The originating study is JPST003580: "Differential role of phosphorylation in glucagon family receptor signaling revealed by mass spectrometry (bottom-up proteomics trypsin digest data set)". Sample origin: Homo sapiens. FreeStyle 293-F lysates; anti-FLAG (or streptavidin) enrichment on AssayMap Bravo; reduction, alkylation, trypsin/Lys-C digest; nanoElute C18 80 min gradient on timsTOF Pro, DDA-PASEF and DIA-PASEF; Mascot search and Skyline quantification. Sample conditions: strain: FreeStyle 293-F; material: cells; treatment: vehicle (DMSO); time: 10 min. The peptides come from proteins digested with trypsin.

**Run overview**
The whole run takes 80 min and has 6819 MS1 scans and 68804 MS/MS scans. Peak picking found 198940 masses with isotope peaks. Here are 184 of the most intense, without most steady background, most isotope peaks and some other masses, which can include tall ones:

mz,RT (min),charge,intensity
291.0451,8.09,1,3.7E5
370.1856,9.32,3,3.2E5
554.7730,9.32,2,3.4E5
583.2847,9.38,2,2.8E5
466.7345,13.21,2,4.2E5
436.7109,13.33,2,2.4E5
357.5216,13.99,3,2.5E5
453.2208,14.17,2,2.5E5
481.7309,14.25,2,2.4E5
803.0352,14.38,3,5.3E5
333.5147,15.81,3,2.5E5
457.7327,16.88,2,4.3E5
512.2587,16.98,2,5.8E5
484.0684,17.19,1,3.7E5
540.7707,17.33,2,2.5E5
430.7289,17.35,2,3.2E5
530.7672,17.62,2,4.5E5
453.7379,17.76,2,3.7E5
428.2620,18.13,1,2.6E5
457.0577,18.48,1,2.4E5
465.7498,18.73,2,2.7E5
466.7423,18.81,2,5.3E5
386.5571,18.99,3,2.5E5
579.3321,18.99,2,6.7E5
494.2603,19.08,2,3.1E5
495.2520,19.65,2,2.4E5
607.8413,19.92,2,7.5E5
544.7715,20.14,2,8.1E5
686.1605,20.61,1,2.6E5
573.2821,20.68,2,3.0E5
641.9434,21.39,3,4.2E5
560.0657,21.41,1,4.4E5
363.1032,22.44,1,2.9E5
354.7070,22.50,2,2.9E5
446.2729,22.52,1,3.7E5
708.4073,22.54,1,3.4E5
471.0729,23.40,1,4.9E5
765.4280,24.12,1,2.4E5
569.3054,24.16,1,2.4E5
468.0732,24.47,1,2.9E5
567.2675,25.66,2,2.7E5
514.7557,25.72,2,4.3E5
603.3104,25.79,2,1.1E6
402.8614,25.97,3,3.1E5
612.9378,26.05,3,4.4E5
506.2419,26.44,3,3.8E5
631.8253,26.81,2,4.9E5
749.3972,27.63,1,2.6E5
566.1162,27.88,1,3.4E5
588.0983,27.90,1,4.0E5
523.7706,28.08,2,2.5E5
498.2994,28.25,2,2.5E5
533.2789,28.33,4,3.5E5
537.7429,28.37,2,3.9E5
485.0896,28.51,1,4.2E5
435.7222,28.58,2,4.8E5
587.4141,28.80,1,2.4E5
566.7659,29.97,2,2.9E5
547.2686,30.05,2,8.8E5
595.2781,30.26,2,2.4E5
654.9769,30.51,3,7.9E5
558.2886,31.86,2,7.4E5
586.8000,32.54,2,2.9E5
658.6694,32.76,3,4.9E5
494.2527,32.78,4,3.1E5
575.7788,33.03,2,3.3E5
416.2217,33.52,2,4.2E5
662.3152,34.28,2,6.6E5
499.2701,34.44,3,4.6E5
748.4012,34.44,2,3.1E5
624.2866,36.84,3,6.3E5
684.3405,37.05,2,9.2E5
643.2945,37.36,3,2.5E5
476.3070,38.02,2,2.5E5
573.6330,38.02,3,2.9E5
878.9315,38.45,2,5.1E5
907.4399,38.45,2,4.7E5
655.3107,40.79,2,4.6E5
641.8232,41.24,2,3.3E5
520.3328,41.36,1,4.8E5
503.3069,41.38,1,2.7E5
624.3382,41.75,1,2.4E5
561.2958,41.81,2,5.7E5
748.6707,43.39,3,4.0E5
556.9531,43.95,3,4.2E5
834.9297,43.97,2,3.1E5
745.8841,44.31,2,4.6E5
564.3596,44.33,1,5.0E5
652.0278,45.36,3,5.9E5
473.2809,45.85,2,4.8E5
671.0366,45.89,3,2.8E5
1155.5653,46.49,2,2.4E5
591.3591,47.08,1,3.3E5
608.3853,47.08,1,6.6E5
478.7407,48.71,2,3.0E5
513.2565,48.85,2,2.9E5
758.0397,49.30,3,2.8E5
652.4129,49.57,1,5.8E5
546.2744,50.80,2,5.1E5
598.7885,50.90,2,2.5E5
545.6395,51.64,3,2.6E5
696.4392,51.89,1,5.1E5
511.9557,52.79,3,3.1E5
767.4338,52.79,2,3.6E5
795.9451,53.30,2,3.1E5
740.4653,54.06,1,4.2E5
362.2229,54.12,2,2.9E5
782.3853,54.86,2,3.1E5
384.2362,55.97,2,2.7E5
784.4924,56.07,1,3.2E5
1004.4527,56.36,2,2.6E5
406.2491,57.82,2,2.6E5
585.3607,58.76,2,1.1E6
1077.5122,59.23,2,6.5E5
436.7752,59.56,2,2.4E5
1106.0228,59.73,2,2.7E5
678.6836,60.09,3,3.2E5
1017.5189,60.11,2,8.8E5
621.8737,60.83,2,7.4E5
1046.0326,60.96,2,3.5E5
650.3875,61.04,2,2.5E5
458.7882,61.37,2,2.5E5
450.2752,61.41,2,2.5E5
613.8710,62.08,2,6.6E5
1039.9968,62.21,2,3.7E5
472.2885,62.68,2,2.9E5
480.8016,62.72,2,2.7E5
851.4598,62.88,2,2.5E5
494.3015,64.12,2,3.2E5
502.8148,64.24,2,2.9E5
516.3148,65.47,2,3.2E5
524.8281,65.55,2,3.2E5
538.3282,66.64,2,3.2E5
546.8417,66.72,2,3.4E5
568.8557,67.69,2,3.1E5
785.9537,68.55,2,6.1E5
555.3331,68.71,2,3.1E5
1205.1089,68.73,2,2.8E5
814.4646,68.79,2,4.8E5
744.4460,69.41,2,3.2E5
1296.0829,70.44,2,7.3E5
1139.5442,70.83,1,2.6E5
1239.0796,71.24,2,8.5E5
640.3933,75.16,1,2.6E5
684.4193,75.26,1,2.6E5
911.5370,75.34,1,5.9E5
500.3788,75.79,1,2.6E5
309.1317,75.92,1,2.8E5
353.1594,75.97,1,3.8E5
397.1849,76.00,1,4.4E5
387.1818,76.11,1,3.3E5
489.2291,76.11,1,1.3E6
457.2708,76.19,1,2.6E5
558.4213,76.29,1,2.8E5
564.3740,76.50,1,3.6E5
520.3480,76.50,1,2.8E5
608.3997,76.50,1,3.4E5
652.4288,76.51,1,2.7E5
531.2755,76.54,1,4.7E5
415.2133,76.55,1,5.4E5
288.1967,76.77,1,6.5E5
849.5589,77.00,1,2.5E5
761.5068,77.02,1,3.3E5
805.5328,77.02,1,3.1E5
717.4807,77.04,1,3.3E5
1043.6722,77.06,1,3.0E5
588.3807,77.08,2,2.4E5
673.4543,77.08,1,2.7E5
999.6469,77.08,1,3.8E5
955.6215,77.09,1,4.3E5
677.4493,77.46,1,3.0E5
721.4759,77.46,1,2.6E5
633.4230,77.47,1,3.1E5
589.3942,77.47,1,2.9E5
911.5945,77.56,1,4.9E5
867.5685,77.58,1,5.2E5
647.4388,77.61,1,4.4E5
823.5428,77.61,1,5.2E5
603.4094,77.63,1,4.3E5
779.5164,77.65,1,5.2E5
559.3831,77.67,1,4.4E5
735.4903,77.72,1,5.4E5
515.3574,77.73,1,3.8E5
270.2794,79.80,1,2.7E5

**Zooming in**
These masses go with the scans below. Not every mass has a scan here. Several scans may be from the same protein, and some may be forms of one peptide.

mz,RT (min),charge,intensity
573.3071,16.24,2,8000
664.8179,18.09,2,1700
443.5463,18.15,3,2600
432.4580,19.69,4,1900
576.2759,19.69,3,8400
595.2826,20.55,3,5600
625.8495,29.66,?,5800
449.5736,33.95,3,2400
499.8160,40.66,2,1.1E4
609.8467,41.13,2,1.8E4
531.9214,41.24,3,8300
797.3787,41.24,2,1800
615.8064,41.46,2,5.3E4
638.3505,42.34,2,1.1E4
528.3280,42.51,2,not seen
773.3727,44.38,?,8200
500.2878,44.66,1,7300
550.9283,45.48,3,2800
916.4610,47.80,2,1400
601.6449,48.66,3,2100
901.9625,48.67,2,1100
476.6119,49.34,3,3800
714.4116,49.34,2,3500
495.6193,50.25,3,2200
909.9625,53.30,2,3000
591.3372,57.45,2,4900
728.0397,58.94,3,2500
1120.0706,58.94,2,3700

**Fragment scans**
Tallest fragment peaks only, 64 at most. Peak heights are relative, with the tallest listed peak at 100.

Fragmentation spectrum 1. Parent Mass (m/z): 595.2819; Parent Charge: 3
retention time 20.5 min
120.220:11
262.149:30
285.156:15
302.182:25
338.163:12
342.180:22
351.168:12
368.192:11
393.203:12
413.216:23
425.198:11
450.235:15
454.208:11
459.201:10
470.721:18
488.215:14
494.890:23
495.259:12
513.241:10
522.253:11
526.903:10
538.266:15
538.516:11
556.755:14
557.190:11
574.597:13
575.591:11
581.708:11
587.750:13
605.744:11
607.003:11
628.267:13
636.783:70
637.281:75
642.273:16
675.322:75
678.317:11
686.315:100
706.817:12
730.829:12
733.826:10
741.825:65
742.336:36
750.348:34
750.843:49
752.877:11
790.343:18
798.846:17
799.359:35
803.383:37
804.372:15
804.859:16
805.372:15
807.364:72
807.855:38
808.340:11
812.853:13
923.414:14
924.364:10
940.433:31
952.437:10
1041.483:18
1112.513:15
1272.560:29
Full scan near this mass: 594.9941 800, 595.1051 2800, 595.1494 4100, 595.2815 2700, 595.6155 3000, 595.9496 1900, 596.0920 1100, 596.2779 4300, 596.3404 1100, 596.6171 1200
ID: (+57.02)-LNQVC(+57.02)ATHQHFESR - 0.75
Source protein: Unconventional myosin-Ib (MYO1B, O43795), if the peptide is right
Fragment matches:
* 262.149 = y2
* 285.156 = b2
* 338.163 = y5^2+
* 342.180 = internal-NQV
* 413.216 = b3
* 459.201 = internal-QVC(+57.02)A
* 470.721 = y7^2+
* 495.259 = b4-17
* 538.266 = y4
* 556.755 = y9^2+
* 628.267 = y10-17^2+
* 636.783 = y10^2+
* 637.281 = y10^2+ isotope
* 675.322 = y5
* 686.315 = y11^2+
* 741.825 = y12-17^2+
* 750.348 = y12^2+
* 750.843 = y12^2+ isotope
* 798.846 = y13-17^2+
* 803.383 = y6
* 805.372 = b13^2+
* 807.364 = y13^2+
* 923.414 = y7-17
* 940.433 = y7
* 1041.483 = y8
* 1112.513 = y9
* 1272.560 = y10

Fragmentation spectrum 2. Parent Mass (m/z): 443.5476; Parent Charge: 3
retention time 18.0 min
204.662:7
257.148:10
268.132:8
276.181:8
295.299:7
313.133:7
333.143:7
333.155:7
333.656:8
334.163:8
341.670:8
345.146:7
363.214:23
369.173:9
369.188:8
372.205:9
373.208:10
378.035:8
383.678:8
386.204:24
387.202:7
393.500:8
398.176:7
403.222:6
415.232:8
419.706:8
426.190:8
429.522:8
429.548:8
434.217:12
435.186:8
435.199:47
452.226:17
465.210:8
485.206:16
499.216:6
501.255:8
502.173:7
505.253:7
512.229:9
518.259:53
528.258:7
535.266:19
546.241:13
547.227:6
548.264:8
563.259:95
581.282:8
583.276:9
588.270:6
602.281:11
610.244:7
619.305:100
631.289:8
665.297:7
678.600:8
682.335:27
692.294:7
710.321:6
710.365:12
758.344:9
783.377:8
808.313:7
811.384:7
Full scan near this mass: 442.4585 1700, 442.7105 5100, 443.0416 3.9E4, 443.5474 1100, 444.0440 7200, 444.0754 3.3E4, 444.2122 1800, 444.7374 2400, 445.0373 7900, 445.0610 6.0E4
ID: YRDQFTDQQK - 0.99
Source protein: Unconventional myosin-Ib (MYO1B, O43795)
Fragment matches:
* 386.204 = y3-17
* 403.222 = y3
* 435.199 = b3
* 518.259 = y4
* 535.266 = a4
* 546.241 = b4-17
* 563.259 = b4
* 583.276 = y9^2+
* 602.281 = y5-17
* 619.305 = y5
* 682.335 = a5
* 710.321 = b5
* 783.377 = a6
* 811.384 = b6

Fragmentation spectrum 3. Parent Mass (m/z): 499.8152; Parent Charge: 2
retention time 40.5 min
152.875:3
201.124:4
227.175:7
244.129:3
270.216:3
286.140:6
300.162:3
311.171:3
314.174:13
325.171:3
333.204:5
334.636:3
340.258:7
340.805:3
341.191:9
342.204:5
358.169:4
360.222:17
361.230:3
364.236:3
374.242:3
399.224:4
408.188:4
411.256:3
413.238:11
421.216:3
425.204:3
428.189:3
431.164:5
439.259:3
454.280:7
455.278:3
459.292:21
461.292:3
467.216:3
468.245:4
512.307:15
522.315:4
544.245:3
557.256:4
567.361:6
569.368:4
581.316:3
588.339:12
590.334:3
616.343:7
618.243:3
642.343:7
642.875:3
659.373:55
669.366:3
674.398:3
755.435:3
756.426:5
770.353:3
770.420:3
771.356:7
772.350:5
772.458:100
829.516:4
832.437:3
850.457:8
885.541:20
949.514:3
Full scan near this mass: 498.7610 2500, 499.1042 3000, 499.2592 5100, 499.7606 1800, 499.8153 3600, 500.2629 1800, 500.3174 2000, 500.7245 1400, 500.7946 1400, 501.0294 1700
ID: IIIAEVVNK - 0.99
Source protein: Unconventional myosin-Ib (MYO1B, O43795)
Fragment matches:
* 227.175 = b2
* 244.129 = y2-17
* 340.258 = b3
* 360.222 = y3
* 399.224 = internal-AEVV
* 413.238 = internal-IAEV
* 459.292 = y4
* 588.339 = y5
* 642.343 = y6-17
* 659.373 = y6
* 755.435 = y7-17
* 772.458 = y7
* 885.541 = y8

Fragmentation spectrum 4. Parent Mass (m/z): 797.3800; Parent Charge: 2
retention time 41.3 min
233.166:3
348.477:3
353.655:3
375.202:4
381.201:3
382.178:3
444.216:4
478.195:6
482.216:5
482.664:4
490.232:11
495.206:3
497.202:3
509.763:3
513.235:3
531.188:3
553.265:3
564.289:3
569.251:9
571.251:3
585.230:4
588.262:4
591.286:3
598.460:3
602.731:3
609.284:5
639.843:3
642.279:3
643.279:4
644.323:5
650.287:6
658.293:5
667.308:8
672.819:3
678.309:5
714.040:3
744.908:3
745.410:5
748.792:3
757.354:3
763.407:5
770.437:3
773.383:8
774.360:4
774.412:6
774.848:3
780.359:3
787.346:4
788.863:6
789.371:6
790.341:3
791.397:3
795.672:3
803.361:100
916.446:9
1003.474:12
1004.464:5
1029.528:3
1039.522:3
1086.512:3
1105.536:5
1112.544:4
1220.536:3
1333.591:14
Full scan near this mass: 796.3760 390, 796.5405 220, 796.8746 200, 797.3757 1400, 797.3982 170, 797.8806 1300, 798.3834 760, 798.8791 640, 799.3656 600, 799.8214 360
ID: FLNDTSLPHSC(+57.02)FR - 0.99
Source protein: Unconventional myosin-Ib (MYO1B, O43795)
Fragment matches:
* 233.166 = a2
* 375.202 = b3
* 482.216 = y3
* 490.232 = b4
* 569.251 = y4
* 591.286 = b5
* 658.293 = y11-18^2+
* 667.308 = y11^2+
* 678.309 = b6
* 773.383 = b7-18
* 774.360 = b7-17
* 788.863 = parent-17^2+
* 789.371 = parent-17^2+ isotope
* 791.397 = b7
* 803.361 = y6
* 916.446 = y7
* 1003.474 = y8
* 1086.512 = y9-18
* 1112.544 = b10
* 1333.591 = y11

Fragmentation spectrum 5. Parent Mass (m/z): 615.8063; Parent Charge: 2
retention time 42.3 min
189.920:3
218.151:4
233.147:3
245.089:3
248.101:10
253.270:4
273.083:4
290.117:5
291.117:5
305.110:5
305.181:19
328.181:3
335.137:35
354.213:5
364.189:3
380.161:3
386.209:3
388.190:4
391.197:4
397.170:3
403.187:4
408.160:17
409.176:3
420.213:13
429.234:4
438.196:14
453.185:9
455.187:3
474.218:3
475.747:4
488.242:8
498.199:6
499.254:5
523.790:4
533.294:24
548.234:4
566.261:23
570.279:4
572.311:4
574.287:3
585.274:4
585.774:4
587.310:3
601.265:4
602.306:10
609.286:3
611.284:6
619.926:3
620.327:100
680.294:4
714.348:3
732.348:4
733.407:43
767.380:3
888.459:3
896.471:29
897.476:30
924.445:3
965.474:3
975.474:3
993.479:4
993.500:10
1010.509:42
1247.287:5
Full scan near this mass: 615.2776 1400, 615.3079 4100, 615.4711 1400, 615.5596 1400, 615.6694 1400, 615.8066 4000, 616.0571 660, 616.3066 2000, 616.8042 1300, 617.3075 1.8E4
ID: (+57.02)-YNYLSLDSAK - 0.85
Source protein: Unconventional myosin-Ib (MYO1B, O43795)
Fragment matches:
* 218.151 = y2
* 305.181 = y3
* 335.137 = b2
* 364.189 = internal-YLS
* 391.197 = internal-NYL
* 403.187 = y4-17
* 420.213 = y4
* 429.234 = internal-LSLD
* 498.199 = b3
* 533.294 = y5
* 602.306 = y6-18
* 611.284 = b4
* 620.327 = y6
* 680.294 = b5-18
* 733.407 = y7
* 896.471 = y8
* 897.476 = y8 isotope
* 993.479 = y9-17
* 1010.509 = y9

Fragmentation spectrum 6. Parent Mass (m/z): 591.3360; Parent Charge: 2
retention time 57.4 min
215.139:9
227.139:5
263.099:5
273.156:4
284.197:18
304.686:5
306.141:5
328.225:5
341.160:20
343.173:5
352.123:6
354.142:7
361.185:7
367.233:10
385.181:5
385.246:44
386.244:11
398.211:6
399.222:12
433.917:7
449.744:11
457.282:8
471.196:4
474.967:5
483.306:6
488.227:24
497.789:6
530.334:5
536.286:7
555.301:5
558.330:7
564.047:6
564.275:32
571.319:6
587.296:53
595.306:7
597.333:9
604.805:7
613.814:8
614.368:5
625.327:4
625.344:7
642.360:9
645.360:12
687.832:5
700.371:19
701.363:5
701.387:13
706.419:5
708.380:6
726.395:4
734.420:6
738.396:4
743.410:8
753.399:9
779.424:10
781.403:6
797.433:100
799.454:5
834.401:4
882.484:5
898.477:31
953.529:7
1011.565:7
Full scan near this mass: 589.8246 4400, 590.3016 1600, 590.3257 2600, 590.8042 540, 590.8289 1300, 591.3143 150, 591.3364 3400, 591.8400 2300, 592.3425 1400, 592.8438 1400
ID: unidentified

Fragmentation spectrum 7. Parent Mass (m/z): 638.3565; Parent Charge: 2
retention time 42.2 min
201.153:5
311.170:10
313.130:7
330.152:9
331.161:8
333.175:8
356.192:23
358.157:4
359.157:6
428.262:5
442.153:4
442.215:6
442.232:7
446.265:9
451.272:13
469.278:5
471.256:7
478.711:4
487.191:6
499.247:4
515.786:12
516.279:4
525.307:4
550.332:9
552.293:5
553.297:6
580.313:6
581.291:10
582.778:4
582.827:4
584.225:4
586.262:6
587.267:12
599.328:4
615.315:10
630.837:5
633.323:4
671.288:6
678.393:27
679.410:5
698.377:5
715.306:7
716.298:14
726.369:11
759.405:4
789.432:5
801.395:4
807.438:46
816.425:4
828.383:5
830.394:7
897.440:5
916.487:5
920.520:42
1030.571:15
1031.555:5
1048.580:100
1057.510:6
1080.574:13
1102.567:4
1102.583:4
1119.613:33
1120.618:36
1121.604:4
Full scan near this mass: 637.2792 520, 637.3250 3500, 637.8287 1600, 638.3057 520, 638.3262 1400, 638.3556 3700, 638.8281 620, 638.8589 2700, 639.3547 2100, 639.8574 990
ID: (+57.02)-VAQLEQVYIR - 0.75
Source protein: Small nuclear ribonucleoprotein Sm D3 (SNRPD3, P62318), if the peptide is right
Fragment matches:
* 356.192 = b3
* 442.232 = internal-AQLE
* 451.272 = y3
* 469.278 = b4
* 499.247 = internal-QLEQ
* 515.786 = y8-18^2+
* 516.279 = y8-17^2+
* 550.332 = y4
* 580.313 = b5-18
* 581.291 = b5-17
* 678.393 = y5
* 726.369 = b6
* 789.432 = y6-18
* 807.438 = y6
* 920.520 = y7
* 1030.571 = y8-18
* 1031.555 = y8-17
* 1048.580 = y8
* 1102.583 = y9-17
* 1119.613 = y9
* 1120.618 = y9 isotope

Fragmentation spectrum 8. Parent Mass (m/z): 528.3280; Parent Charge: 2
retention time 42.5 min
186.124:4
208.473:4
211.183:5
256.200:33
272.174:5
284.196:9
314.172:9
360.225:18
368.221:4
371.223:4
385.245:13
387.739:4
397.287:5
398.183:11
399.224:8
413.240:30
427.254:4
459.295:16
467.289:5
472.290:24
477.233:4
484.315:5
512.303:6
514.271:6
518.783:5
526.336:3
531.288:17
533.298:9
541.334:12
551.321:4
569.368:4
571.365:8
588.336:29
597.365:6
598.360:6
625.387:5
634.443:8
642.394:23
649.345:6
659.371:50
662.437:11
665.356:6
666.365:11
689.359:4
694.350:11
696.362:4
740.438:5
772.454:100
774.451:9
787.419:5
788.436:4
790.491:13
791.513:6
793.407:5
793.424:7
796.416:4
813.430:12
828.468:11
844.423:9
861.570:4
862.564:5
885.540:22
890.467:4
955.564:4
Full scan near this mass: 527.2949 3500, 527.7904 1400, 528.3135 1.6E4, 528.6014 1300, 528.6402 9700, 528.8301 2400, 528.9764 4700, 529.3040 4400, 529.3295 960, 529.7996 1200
Compared with scan 3, this peptide measures about 57.03 Da heavier. Shared peaks include that scan's y3, y4, y5, y6, y7 and y8. Shifted by that mass: scan 3's b2 to 284.196, b3 to 397.287.
ID: (+57.02)-IIIAEVVNK - 0.85
Source protein: Unconventional myosin-Ib (MYO1B, O43795)
Fragment matches:
* 256.200 = a2
* 284.196 = b2
* 314.172 = internal-IAE
* 360.225 = y3
* 397.287 = b3
* 399.224 = internal-AEVV
* 413.240 = internal-IAEV
* 427.254 = internal-IIAE
* 459.295 = y4
* 569.368 = a5
* 588.336 = y5
* 597.365 = b5
* 659.371 = y6
* 772.454 = y7
* 885.540 = y8

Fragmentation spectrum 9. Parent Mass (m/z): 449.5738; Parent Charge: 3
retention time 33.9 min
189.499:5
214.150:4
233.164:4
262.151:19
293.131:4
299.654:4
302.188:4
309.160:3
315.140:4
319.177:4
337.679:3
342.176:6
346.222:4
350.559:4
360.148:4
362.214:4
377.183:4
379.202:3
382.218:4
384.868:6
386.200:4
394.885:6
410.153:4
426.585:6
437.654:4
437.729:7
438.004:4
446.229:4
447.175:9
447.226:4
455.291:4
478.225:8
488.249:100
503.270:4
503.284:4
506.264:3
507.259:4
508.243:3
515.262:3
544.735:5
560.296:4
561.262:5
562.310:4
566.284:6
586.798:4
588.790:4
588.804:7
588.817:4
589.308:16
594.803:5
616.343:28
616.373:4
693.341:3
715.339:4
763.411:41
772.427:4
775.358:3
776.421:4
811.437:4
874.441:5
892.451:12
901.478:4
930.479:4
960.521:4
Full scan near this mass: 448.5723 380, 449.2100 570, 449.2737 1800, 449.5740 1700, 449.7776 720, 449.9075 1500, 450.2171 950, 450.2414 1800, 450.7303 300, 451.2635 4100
ID: (+57.02)-LGNIEFKPESR - 0.90
Source protein: Unconventional myosin-Ib (MYO1B, O43795)
Fragment matches:
* 262.151 = y2
* 342.176 = b3
* 437.729 = y7-18^2+
* 488.249 = y4
* 503.270 = y8^2+
* 560.296 = y9^2+
* 566.284 = b5-18
* 586.798 = b10^2+
* 588.804 = y10^2+
* 616.343 = y5
* 763.411 = y6
* 874.441 = y7-18
* 892.451 = y7

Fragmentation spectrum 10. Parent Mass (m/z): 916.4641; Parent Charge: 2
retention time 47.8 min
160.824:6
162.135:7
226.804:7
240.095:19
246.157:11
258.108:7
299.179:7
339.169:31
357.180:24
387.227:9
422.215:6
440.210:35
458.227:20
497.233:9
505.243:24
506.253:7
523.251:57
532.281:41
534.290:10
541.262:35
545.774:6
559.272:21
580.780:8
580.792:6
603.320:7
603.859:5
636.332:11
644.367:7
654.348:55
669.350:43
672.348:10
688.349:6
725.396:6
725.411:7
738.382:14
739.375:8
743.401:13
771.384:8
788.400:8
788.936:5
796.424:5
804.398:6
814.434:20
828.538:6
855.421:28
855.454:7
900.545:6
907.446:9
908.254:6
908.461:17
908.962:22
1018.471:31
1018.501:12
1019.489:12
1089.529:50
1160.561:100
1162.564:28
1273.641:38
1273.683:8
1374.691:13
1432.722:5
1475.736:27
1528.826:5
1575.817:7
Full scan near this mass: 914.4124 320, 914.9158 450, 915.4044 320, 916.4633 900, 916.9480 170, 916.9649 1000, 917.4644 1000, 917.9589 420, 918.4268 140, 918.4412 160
ID: (+57.02)-EAVTTIAAYWHGTQAR - 0.55 / E(+57.02)AVTTIAAYWHGTQAR - 0.10
The doubt is over which residue is modified.
Source protein: Unconventional myosin-Ib (MYO1B, O43795), if the peptide is right
Fragment matches under the best match:
* 240.095 = b2-18
* 246.157 = y2
* 258.108 = b2
* 339.169 = b3-18
* 357.180 = b3
* 440.210 = b4-18
* 458.227 = b4
* 532.281 = y5
* 541.262 = b5-18
* 559.272 = b5
* 580.780 = y10^2+
* 654.348 = b6-18
* 669.350 = y6
* 672.348 = b6
* 725.396 = b7-18
* 738.382 = y13^2+
* 743.401 = b7
* 796.424 = b8-18
* 814.434 = b8
* 855.421 = y7
* 907.446 = parent-18^2+
* 1018.471 = y8
* 1089.529 = y9
* 1160.561 = y10
* 1273.641 = y11
* 1374.691 = y12
* 1475.736 = y13

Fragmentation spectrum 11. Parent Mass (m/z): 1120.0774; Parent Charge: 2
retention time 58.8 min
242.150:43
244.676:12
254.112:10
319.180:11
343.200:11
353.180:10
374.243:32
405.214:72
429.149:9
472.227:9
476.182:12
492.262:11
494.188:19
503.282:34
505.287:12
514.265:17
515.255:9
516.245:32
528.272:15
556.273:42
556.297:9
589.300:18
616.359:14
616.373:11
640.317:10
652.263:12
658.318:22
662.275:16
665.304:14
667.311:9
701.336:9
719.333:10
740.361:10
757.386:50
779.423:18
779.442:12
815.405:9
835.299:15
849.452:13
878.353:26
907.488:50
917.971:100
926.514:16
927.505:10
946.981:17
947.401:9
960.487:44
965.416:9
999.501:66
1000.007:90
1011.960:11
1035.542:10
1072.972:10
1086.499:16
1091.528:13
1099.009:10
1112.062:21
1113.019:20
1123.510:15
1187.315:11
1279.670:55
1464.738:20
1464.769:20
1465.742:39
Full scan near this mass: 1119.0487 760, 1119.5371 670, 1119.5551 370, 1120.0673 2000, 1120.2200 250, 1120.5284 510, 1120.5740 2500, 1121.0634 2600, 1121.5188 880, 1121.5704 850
ID: (+57.02)-ALYPSSVGQPFQGAYLEINK - 0.75
Source protein: Unconventional myosin-Ib (MYO1B, O43795), if the peptide is right
Fragment matches:
* 242.150 = b2
* 374.243 = y3
* 405.214 = b3
* 503.282 = y4
* 556.273 = internal-PSSVGQ
* 589.300 = b5
* 616.373 = y5
* 658.318 = b6-18
* 757.386 = b7-18
* 779.423 = y6
* 907.488 = y8
* 917.971 = y17^2+
* 960.487 = b9
* 999.501 = y18^2+
* 1000.007 = y18^2+ isotope
* 1035.542 = y9
* 1279.670 = y11
* 1464.738 = y13

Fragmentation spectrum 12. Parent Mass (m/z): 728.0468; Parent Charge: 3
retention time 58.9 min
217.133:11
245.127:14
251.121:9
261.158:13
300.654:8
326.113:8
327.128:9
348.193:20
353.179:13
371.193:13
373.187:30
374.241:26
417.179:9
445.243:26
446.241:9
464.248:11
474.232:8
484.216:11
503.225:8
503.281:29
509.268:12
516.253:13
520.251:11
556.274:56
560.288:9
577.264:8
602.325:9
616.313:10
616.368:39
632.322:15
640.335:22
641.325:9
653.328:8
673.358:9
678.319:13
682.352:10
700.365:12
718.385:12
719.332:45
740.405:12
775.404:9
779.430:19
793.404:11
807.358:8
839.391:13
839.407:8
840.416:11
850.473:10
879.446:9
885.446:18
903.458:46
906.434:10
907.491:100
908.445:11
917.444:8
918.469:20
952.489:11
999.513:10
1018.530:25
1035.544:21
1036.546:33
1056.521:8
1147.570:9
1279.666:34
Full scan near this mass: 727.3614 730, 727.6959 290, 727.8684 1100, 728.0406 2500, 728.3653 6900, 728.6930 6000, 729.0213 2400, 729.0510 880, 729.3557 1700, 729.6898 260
ID: ALYPSSVGQPFQGAYLEINK - 0.99
Source protein: Unconventional myosin-Ib (MYO1B, O43795)
Fragment matches:
* 217.133 = internal-PF-28
* 245.127 = internal-PF
* 261.158 = y2
* 348.193 = b3
* 371.193 = internal-PSSV
* 373.187 = internal-QPF
* 374.241 = y3
* 445.243 = b4
* 503.281 = y4
* 509.268 = y9-18^2+
* 556.274 = internal-PSSVGQ
* 616.368 = y5
* 640.335 = y11^2+
* 700.365 = b7-18
* 718.385 = b7
* 775.404 = b8
* 779.430 = y6
* 850.473 = y7
* 885.446 = b9-18
* 903.458 = b9
* 907.491 = y8
* 999.513 = y18^2+
* 1018.530 = y9-17
* 1035.544 = y9
* 1147.570 = b11
* 1279.666 = y11

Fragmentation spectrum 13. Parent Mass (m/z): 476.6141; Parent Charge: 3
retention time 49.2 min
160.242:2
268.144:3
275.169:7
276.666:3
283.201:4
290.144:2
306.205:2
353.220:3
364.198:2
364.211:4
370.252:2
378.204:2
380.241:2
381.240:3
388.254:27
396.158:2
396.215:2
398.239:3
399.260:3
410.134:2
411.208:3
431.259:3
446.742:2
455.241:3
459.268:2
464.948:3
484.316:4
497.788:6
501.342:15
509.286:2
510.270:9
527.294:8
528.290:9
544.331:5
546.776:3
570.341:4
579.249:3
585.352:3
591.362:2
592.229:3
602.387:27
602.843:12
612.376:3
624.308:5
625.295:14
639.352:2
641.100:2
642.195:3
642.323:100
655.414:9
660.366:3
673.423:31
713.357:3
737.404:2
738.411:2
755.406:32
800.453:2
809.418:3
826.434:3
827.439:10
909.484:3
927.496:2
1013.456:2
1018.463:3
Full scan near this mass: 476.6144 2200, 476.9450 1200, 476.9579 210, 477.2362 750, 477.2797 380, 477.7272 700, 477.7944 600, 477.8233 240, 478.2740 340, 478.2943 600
ID: QRLEDLATLIQK - 0.99
Source protein: Unconventional myosin-Ib (MYO1B, O43795)
Fragment matches:
* 268.144 = b2-17
* 275.169 = y2
* 370.252 = a3
* 378.204 = b6^2+
* 380.241 = b3-18
* 388.254 = y3
* 399.260 = internal-LATL
* 455.241 = b8-18^2+
* 484.316 = y4-17
* 501.342 = y4
* 509.286 = b4-18
* 510.270 = b4-17
* 527.294 = b4
* 585.352 = y5-17
* 602.387 = y5
* 624.308 = b5-18
* 625.295 = b5-17
* 642.323 = b5
* 655.414 = y6-18
* 673.423 = y6
* 737.404 = b6-18
* 755.406 = b6
* 809.418 = b7-17
* 826.434 = b7
* 909.484 = b8-18
* 927.496 = b8

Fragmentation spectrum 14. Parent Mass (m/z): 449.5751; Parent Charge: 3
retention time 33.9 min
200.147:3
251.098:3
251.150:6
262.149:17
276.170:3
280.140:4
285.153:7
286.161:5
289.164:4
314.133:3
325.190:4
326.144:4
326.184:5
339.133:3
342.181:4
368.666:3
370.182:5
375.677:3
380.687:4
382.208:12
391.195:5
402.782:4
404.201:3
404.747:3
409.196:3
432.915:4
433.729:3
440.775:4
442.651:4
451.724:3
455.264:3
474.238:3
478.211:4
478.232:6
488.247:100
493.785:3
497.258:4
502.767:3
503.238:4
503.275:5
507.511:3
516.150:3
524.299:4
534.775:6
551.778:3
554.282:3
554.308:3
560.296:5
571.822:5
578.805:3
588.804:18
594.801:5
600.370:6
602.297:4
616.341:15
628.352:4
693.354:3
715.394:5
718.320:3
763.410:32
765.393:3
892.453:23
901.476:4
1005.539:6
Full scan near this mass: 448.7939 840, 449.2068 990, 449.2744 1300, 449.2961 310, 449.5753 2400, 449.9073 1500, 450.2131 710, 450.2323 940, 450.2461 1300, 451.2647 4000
The same precursor as scan 9 and at about the same time. The peaks in common include that scan's y2, y4, y5, y6, y7, y8^2+, y9^2+ and y10^2+.
ID: (+57.02)-LGNIEFKPESR - 0.85
Source protein: Unconventional myosin-Ib (MYO1B, O43795)
Fragment matches:
* 262.149 = y2
* 276.170 = internal-FK
* 314.133 = internal-PES
* 342.181 = b3
* 382.208 = y6^2+
* 391.195 = y3
* 455.264 = b4
* 488.247 = y4
* 503.275 = y8^2+
* 534.775 = b9-17^2+
* 551.778 = y9-17^2+
* 560.296 = y9^2+
* 588.804 = y10^2+
* 616.341 = y5
* 763.410 = y6
* 892.453 = y7
* 1005.539 = y8

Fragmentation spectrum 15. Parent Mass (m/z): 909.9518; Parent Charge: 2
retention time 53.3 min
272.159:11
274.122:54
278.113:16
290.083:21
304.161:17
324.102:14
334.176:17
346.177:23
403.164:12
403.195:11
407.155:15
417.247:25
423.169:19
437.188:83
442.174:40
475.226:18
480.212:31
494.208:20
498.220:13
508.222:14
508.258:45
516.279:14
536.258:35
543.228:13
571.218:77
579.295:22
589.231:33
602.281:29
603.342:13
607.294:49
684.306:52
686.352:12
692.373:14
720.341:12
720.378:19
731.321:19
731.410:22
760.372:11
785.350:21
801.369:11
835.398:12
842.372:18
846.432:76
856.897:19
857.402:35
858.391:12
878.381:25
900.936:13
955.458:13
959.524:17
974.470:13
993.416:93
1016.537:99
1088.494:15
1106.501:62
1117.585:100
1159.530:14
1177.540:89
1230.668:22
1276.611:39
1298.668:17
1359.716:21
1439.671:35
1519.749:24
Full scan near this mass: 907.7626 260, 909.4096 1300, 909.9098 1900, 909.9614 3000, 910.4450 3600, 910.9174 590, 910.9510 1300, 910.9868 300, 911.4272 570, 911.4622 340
ID: E(+57.02)IC(+57.02)ELTGIDQSVLER - 0.40 / (+57.02)-EIC(+57.02)ELTGIDQSVLER - 0.10
The doubt is over which residue is modified.
Source protein: Unconventional myosin-Ib (MYO1B, O43795), if the peptide is right
Fragment matches under the best match:
* 272.159 = a2
* 304.161 = y2
* 403.164 = internal-IC(+57.02)E
* 417.247 = y3
* 442.174 = b3-18
* 571.218 = b4-18
* 589.231 = b4
* 603.342 = y5
* 684.306 = b5-18
* 731.410 = y6
* 760.372 = y13^2+
* 785.350 = b6-18
* 842.372 = b7-18
* 846.432 = y7
* 900.936 = parent-18^2+
* 955.458 = b8-18
* 959.524 = y8
* 1016.537 = y9
* 1088.494 = b9
* 1117.585 = y10
* 1230.668 = y11
* 1359.716 = y12
* 1519.749 = y13

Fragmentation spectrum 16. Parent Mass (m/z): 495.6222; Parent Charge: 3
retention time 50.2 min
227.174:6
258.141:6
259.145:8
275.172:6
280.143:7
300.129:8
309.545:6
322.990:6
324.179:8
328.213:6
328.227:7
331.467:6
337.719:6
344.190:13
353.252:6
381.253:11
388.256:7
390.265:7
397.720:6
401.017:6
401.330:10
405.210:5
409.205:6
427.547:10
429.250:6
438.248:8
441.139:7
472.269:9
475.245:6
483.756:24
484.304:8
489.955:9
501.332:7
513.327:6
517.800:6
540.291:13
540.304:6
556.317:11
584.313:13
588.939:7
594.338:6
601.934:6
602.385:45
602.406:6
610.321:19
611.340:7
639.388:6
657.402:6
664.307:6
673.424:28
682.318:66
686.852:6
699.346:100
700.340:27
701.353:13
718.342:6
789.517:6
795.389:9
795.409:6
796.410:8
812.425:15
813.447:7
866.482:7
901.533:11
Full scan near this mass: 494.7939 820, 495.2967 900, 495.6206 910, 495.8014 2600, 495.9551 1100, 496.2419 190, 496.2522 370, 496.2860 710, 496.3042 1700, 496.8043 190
Compared with scan 13, the neutral mass is about 57.02 Da heavier. Recurring here: scan 13's y2, y3, y4, y5 and y6. Shifted by that mass: scan 13's b4 to 584.313, b5 to 699.346, b6 to 812.425.
ID: (+57.02)-QRLEDLATLIQK - 0.65
Source protein: Unconventional myosin-Ib (MYO1B, O43795), if the peptide is right
Fragment matches:
* 227.174 = internal-LI
* 258.141 = y2-17
* 275.172 = y2
* 324.179 = b2-18
* 328.213 = y6-18^2+
* 388.256 = y3
* 438.248 = b3-17
* 483.756 = b8-18^2+
* 501.332 = y4
* 540.291 = b9-18^2+
* 556.317 = a4
* 584.313 = b4
* 602.385 = y5
* 673.424 = y6
* 682.318 = b5-17
* 699.346 = b5
* 812.425 = b6
* 901.533 = y8

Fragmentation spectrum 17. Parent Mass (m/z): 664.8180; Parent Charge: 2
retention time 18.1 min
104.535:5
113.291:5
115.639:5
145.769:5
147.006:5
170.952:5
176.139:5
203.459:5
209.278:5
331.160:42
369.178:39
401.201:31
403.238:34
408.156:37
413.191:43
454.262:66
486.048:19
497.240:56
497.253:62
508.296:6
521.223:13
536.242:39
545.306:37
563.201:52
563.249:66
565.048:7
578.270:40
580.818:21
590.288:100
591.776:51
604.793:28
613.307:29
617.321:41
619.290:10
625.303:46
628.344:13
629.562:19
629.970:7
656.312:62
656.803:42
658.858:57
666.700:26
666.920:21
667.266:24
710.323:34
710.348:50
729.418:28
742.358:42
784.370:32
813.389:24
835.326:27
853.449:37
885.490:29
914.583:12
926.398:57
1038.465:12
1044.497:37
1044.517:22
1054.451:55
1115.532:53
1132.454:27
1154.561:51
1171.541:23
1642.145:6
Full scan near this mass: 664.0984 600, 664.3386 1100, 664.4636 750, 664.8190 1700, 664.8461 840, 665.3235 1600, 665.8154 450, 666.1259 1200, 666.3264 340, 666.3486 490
ID: YRDQFTDQQK - 0.90
Source protein: Unconventional myosin-Ib (MYO1B, O43795)
Fragment matches:
* 403.238 = y3
* 563.249 = b4
* 656.312 = parent-17^2+
* 710.323 = b5
* 926.398 = b7
* 1054.451 = b8

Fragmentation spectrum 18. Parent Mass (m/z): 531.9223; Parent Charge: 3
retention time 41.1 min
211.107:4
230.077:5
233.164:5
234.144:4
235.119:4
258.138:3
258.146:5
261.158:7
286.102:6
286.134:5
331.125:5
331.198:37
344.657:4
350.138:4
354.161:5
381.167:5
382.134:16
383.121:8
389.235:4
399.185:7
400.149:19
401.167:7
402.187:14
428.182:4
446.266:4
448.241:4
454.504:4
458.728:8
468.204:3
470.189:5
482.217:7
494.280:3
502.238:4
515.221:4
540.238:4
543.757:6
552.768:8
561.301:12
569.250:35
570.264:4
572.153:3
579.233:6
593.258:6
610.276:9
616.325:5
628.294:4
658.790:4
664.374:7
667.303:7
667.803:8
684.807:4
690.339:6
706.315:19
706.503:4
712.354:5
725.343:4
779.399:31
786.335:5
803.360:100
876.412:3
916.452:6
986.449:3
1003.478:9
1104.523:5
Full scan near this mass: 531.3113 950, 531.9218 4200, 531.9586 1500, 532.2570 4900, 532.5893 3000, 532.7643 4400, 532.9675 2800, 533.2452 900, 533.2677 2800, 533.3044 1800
Same neutral mass as scan 4, at another charge and at about the same time. The peaks in common include scan 4's y3, y4, y6, y7, y8 and y11^2+.
ID: FLNDTSLPHSC(+57.02)FR - 0.99
Source protein: Unconventional myosin-Ib (MYO1B, O43795)
Fragment matches:
* 230.077 = internal-ND
* 233.164 = a2
* 235.119 = internal-PH
* 261.158 = b2
* 331.125 = internal-NDT
* 344.657 = y5-18^2+
* 402.187 = y6^2+
* 458.728 = y7^2+
* 482.217 = y3
* 502.238 = y8^2+
* 543.757 = y9-18^2+
* 552.768 = y9^2+
* 569.250 = y4
* 610.276 = y10^2+
* 658.790 = y11-17^2+
* 667.303 = y11^2+
* 667.803 = y11^2+ isotope
* 706.315 = y5
* 786.335 = y6-17
* 803.360 = y6
* 916.452 = y7
* 986.449 = y8-17
* 1003.478 = y8
* 1104.523 = y9

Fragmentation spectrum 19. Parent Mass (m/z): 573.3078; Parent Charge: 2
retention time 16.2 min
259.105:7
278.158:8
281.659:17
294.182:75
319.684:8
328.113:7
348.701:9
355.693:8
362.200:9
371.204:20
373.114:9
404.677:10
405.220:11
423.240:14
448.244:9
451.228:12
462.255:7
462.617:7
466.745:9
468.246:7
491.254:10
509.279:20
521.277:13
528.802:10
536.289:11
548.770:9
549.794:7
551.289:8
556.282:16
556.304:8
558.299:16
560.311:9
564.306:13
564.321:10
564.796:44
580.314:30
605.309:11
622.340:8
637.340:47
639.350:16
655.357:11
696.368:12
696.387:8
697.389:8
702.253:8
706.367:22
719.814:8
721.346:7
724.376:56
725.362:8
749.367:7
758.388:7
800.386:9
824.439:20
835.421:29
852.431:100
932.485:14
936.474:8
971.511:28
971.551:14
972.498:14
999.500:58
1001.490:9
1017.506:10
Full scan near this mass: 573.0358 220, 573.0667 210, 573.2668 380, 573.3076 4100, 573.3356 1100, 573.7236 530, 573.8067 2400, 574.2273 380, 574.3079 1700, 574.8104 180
ID: (+57.02)-RPPTAGSQFK - 0.90
Source protein: Unconventional myosin-Ib (MYO1B, O43795)
Fragment matches:
* 281.659 = b5-18^2+
* 294.182 = y2
* 405.220 = y3-17
* 466.745 = y9^2+
* 491.254 = y4-18
* 509.279 = b4
* 564.306 = parent-18^2+
* 564.796 = parent-17^2+
* 580.314 = b5
* 637.340 = b6
* 706.367 = b7-18
* 721.346 = y7-17
* 724.376 = b7
* 824.439 = a8
* 835.421 = y8
* 852.431 = b8
* 932.485 = y9
* 971.511 = a9
* 999.500 = b9

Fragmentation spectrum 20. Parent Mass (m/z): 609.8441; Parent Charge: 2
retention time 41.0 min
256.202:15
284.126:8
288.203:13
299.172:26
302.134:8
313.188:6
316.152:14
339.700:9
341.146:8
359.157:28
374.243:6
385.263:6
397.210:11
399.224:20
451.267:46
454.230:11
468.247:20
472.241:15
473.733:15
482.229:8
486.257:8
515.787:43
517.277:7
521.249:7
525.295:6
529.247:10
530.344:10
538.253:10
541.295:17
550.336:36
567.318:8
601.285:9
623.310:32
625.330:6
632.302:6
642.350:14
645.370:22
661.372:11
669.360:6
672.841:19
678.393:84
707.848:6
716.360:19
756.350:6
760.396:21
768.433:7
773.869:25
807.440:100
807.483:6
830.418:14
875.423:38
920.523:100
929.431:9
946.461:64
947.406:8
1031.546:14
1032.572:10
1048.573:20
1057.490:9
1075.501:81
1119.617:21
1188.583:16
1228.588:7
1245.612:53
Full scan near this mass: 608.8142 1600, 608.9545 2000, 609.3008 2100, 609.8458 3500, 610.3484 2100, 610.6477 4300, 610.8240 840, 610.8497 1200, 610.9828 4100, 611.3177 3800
ID: VAQLEQVYIR - 0.99
Source protein: Small nuclear ribonucleoprotein Sm D3 (SNRPD3, P62318)
Fragment matches:
* 288.203 = y2
* 299.172 = b3
* 313.188 = internal-AQL
* 339.700 = y5^2+
* 451.267 = y3
* 515.787 = y8-18^2+
* 541.295 = b5
* 550.336 = y4
* 661.372 = y5-17
* 669.360 = b6
* 678.393 = y5
* 768.433 = b7
* 807.440 = y6
* 920.523 = y7
* 1031.546 = y8-17
* 1048.573 = y8
* 1119.617 = y9

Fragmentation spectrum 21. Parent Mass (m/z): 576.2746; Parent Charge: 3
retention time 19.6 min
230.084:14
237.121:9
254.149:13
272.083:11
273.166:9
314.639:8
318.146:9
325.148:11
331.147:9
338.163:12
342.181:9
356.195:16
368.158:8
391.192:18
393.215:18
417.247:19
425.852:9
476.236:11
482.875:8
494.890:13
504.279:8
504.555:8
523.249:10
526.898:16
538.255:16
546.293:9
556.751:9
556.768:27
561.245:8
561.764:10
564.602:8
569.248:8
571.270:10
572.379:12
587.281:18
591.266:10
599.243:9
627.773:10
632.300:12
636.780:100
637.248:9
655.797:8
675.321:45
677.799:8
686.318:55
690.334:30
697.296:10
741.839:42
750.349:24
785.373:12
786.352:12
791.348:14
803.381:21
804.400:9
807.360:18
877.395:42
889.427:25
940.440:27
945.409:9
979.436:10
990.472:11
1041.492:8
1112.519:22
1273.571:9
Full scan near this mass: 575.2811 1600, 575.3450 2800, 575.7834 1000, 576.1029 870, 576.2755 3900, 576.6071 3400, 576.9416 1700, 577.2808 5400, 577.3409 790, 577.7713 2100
ID: LNQVC(+57.02)ATHQHFESR - 0.99
Source protein: Unconventional myosin-Ib (MYO1B, O43795)
Fragment matches:
* 338.163 = y5^2+
* 356.195 = b3
* 391.192 = y3
* 538.255 = y4
* 556.768 = y9^2+
* 627.773 = y10-18^2+
* 636.780 = y10^2+
* 675.321 = y5
* 677.799 = y11-17^2+
* 686.318 = b6
* 741.839 = y12-17^2+
* 750.349 = y12^2+
* 785.373 = y6-18
* 786.352 = y6-17
* 803.381 = y6
* 807.360 = y13^2+
* 940.440 = y7
* 1041.492 = y8
* 1112.519 = y9
Probably mixed in: YTAQVDAEEK, 2+, precursor 577.27. Ions: y4 476.236, y5 591.266, y6 690.334, y8 889.427, y9 990.472

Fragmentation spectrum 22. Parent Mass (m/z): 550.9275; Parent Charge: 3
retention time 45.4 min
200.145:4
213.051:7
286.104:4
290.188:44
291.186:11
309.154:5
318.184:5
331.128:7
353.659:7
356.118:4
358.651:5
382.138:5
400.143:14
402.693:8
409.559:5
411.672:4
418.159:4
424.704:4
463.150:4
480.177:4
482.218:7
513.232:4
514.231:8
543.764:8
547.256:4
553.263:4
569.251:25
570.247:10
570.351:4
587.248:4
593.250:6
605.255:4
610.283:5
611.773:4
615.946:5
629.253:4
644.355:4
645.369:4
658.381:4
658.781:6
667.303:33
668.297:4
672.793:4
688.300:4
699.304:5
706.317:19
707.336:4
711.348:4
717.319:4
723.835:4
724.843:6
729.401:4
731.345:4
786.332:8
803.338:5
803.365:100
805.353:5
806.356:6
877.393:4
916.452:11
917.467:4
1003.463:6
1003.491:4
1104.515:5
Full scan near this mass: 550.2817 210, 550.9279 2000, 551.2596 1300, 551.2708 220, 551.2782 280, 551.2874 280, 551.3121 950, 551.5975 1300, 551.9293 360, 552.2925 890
Against scan 4, the neutral mass is about 57.02 Da heavier. Recurring here: scan 4's y3, y4, y6, y7, y8 and y11^2+. Shifted by that mass: that scan's b4 to 547.256.
ID: (+57.02)-FLNDTSLPHSC(+57.02)FR - 0.80
Source protein: Unconventional myosin-Ib (MYO1B, O43795), if the peptide is right
Fragment matches:
* 290.188 = a2
* 318.184 = b2
* 331.128 = internal-NDT
* 353.659 = y5^2+
* 418.159 = internal-NDTS
* 482.218 = y3
* 543.764 = y9-18^2+
* 547.256 = b4
* 569.251 = y4
* 610.283 = y10^2+
* 629.253 = internal-PHSC(+57.02)F
* 658.781 = y11-17^2+
* 667.303 = y11^2+
* 688.300 = y5-18
* 706.317 = y5
* 717.319 = b6-18
* 723.835 = y12^2+
* 786.332 = y6-17
* 803.365 = y6
* 916.452 = y7
* 1003.491 = y8
* 1104.515 = y9

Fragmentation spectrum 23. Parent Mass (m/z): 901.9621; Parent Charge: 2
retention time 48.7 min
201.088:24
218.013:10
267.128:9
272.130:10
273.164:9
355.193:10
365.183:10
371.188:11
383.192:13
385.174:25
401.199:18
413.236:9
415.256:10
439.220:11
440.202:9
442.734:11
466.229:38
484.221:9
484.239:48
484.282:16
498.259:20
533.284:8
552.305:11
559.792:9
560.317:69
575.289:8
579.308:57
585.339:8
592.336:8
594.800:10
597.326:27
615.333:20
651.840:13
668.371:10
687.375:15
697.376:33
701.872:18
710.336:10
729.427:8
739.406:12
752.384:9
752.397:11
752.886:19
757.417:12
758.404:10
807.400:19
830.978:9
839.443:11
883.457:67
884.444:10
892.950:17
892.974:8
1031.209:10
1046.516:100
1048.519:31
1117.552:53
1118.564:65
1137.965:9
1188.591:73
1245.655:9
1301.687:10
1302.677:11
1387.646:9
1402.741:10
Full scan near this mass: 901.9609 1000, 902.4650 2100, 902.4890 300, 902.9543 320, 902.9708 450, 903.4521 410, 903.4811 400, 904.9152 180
ID: EAVTTIAAYWHGTQVR - 0.99
Source protein: a variant or close relative of Unconventional myosin-Ib (MYO1B, O43795)
Fragment matches:
* 201.088 = b2
* 383.192 = b4-18
* 401.199 = b4
* 415.256 = internal-VTTI
* 484.239 = b5-18
* 560.317 = y5
* 594.800 = y10^2+
* 597.326 = b6-18
* 615.333 = b6
* 668.371 = b7-18
* 697.376 = y6
* 701.872 = y12^2+
* 739.406 = b8-18
* 752.384 = y13^2+
* 757.417 = b8
* 883.457 = y7
* 892.950 = parent-18^2+
* 1046.516 = y8
* 1117.552 = y9
* 1118.564 = y9 isotope
* 1188.591 = y10
* 1301.687 = y11
* 1402.741 = y12

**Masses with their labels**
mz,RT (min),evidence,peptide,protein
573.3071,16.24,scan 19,(+57.02)-RPPTAGSQFK,MYO1B
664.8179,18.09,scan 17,YRDQFTDQQK,MYO1B
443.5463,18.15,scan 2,YRDQFTDQQK,MYO1B
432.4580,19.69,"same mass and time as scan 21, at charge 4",LNQVC(+57.02)ATHQHFESR,MYO1B
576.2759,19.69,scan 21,LNQVC(+57.02)ATHQHFESR,MYO1B
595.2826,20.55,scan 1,(+57.02)-LNQVC(+57.02)ATHQHFESR (uncertain),"MYO1B, if the peptide is right"
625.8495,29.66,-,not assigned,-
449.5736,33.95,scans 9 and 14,(+57.02)-LGNIEFKPESR,MYO1B
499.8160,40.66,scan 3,IIIAEVVNK,MYO1B
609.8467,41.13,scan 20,VAQLEQVYIR,SNRPD3
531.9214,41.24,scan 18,FLNDTSLPHSC(+57.02)FR,MYO1B
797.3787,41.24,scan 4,FLNDTSLPHSC(+57.02)FR,MYO1B
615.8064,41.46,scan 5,(+57.02)-YNYLSLDSAK,MYO1B
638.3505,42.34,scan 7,(+57.02)-VAQLEQVYIR (uncertain),"SNRPD3, if the peptide is right"
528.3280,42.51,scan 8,(+57.02)-IIIAEVVNK,MYO1B
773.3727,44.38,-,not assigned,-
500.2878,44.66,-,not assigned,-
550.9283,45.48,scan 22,(+57.02)-FLNDTSLPHSC(+57.02)FR (uncertain),"MYO1B, if the peptide is right"
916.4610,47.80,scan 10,(+57.02)-EAVTTIAAYWHGTQAR (uncertain),"MYO1B, if the peptide is right"
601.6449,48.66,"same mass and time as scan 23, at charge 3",EAVTTIAAYWHGTQVR,a variant or close relative of MYO1B
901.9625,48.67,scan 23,EAVTTIAAYWHGTQVR,a variant or close relative of MYO1B
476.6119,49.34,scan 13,QRLEDLATLIQK,MYO1B
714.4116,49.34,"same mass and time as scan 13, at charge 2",QRLEDLATLIQK,MYO1B
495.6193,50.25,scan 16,(+57.02)-QRLEDLATLIQK (uncertain),"MYO1B, if the peptide is right"
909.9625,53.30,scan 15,E(+57.02)IC(+57.02)ELTGIDQSVLER (only a guess),"MYO1B, if the peptide is right"
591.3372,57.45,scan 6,not assigned,-
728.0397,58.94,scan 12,ALYPSSVGQPFQGAYLEINK,MYO1B
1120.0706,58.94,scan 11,(+57.02)-ALYPSSVGQPFQGAYLEINK (uncertain),"MYO1B, if the peptide is right"

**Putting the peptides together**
- Scans 2, 3, 4, 5, 8, 9, 12, 13, 14, 17, 18, 19, 21 and 23: 10 peptides of Unconventional myosin-Ib (MYO1B, O43795) or of its close relatives. Scans 1, 10, 11, 15, 16 and 22 may belong here too.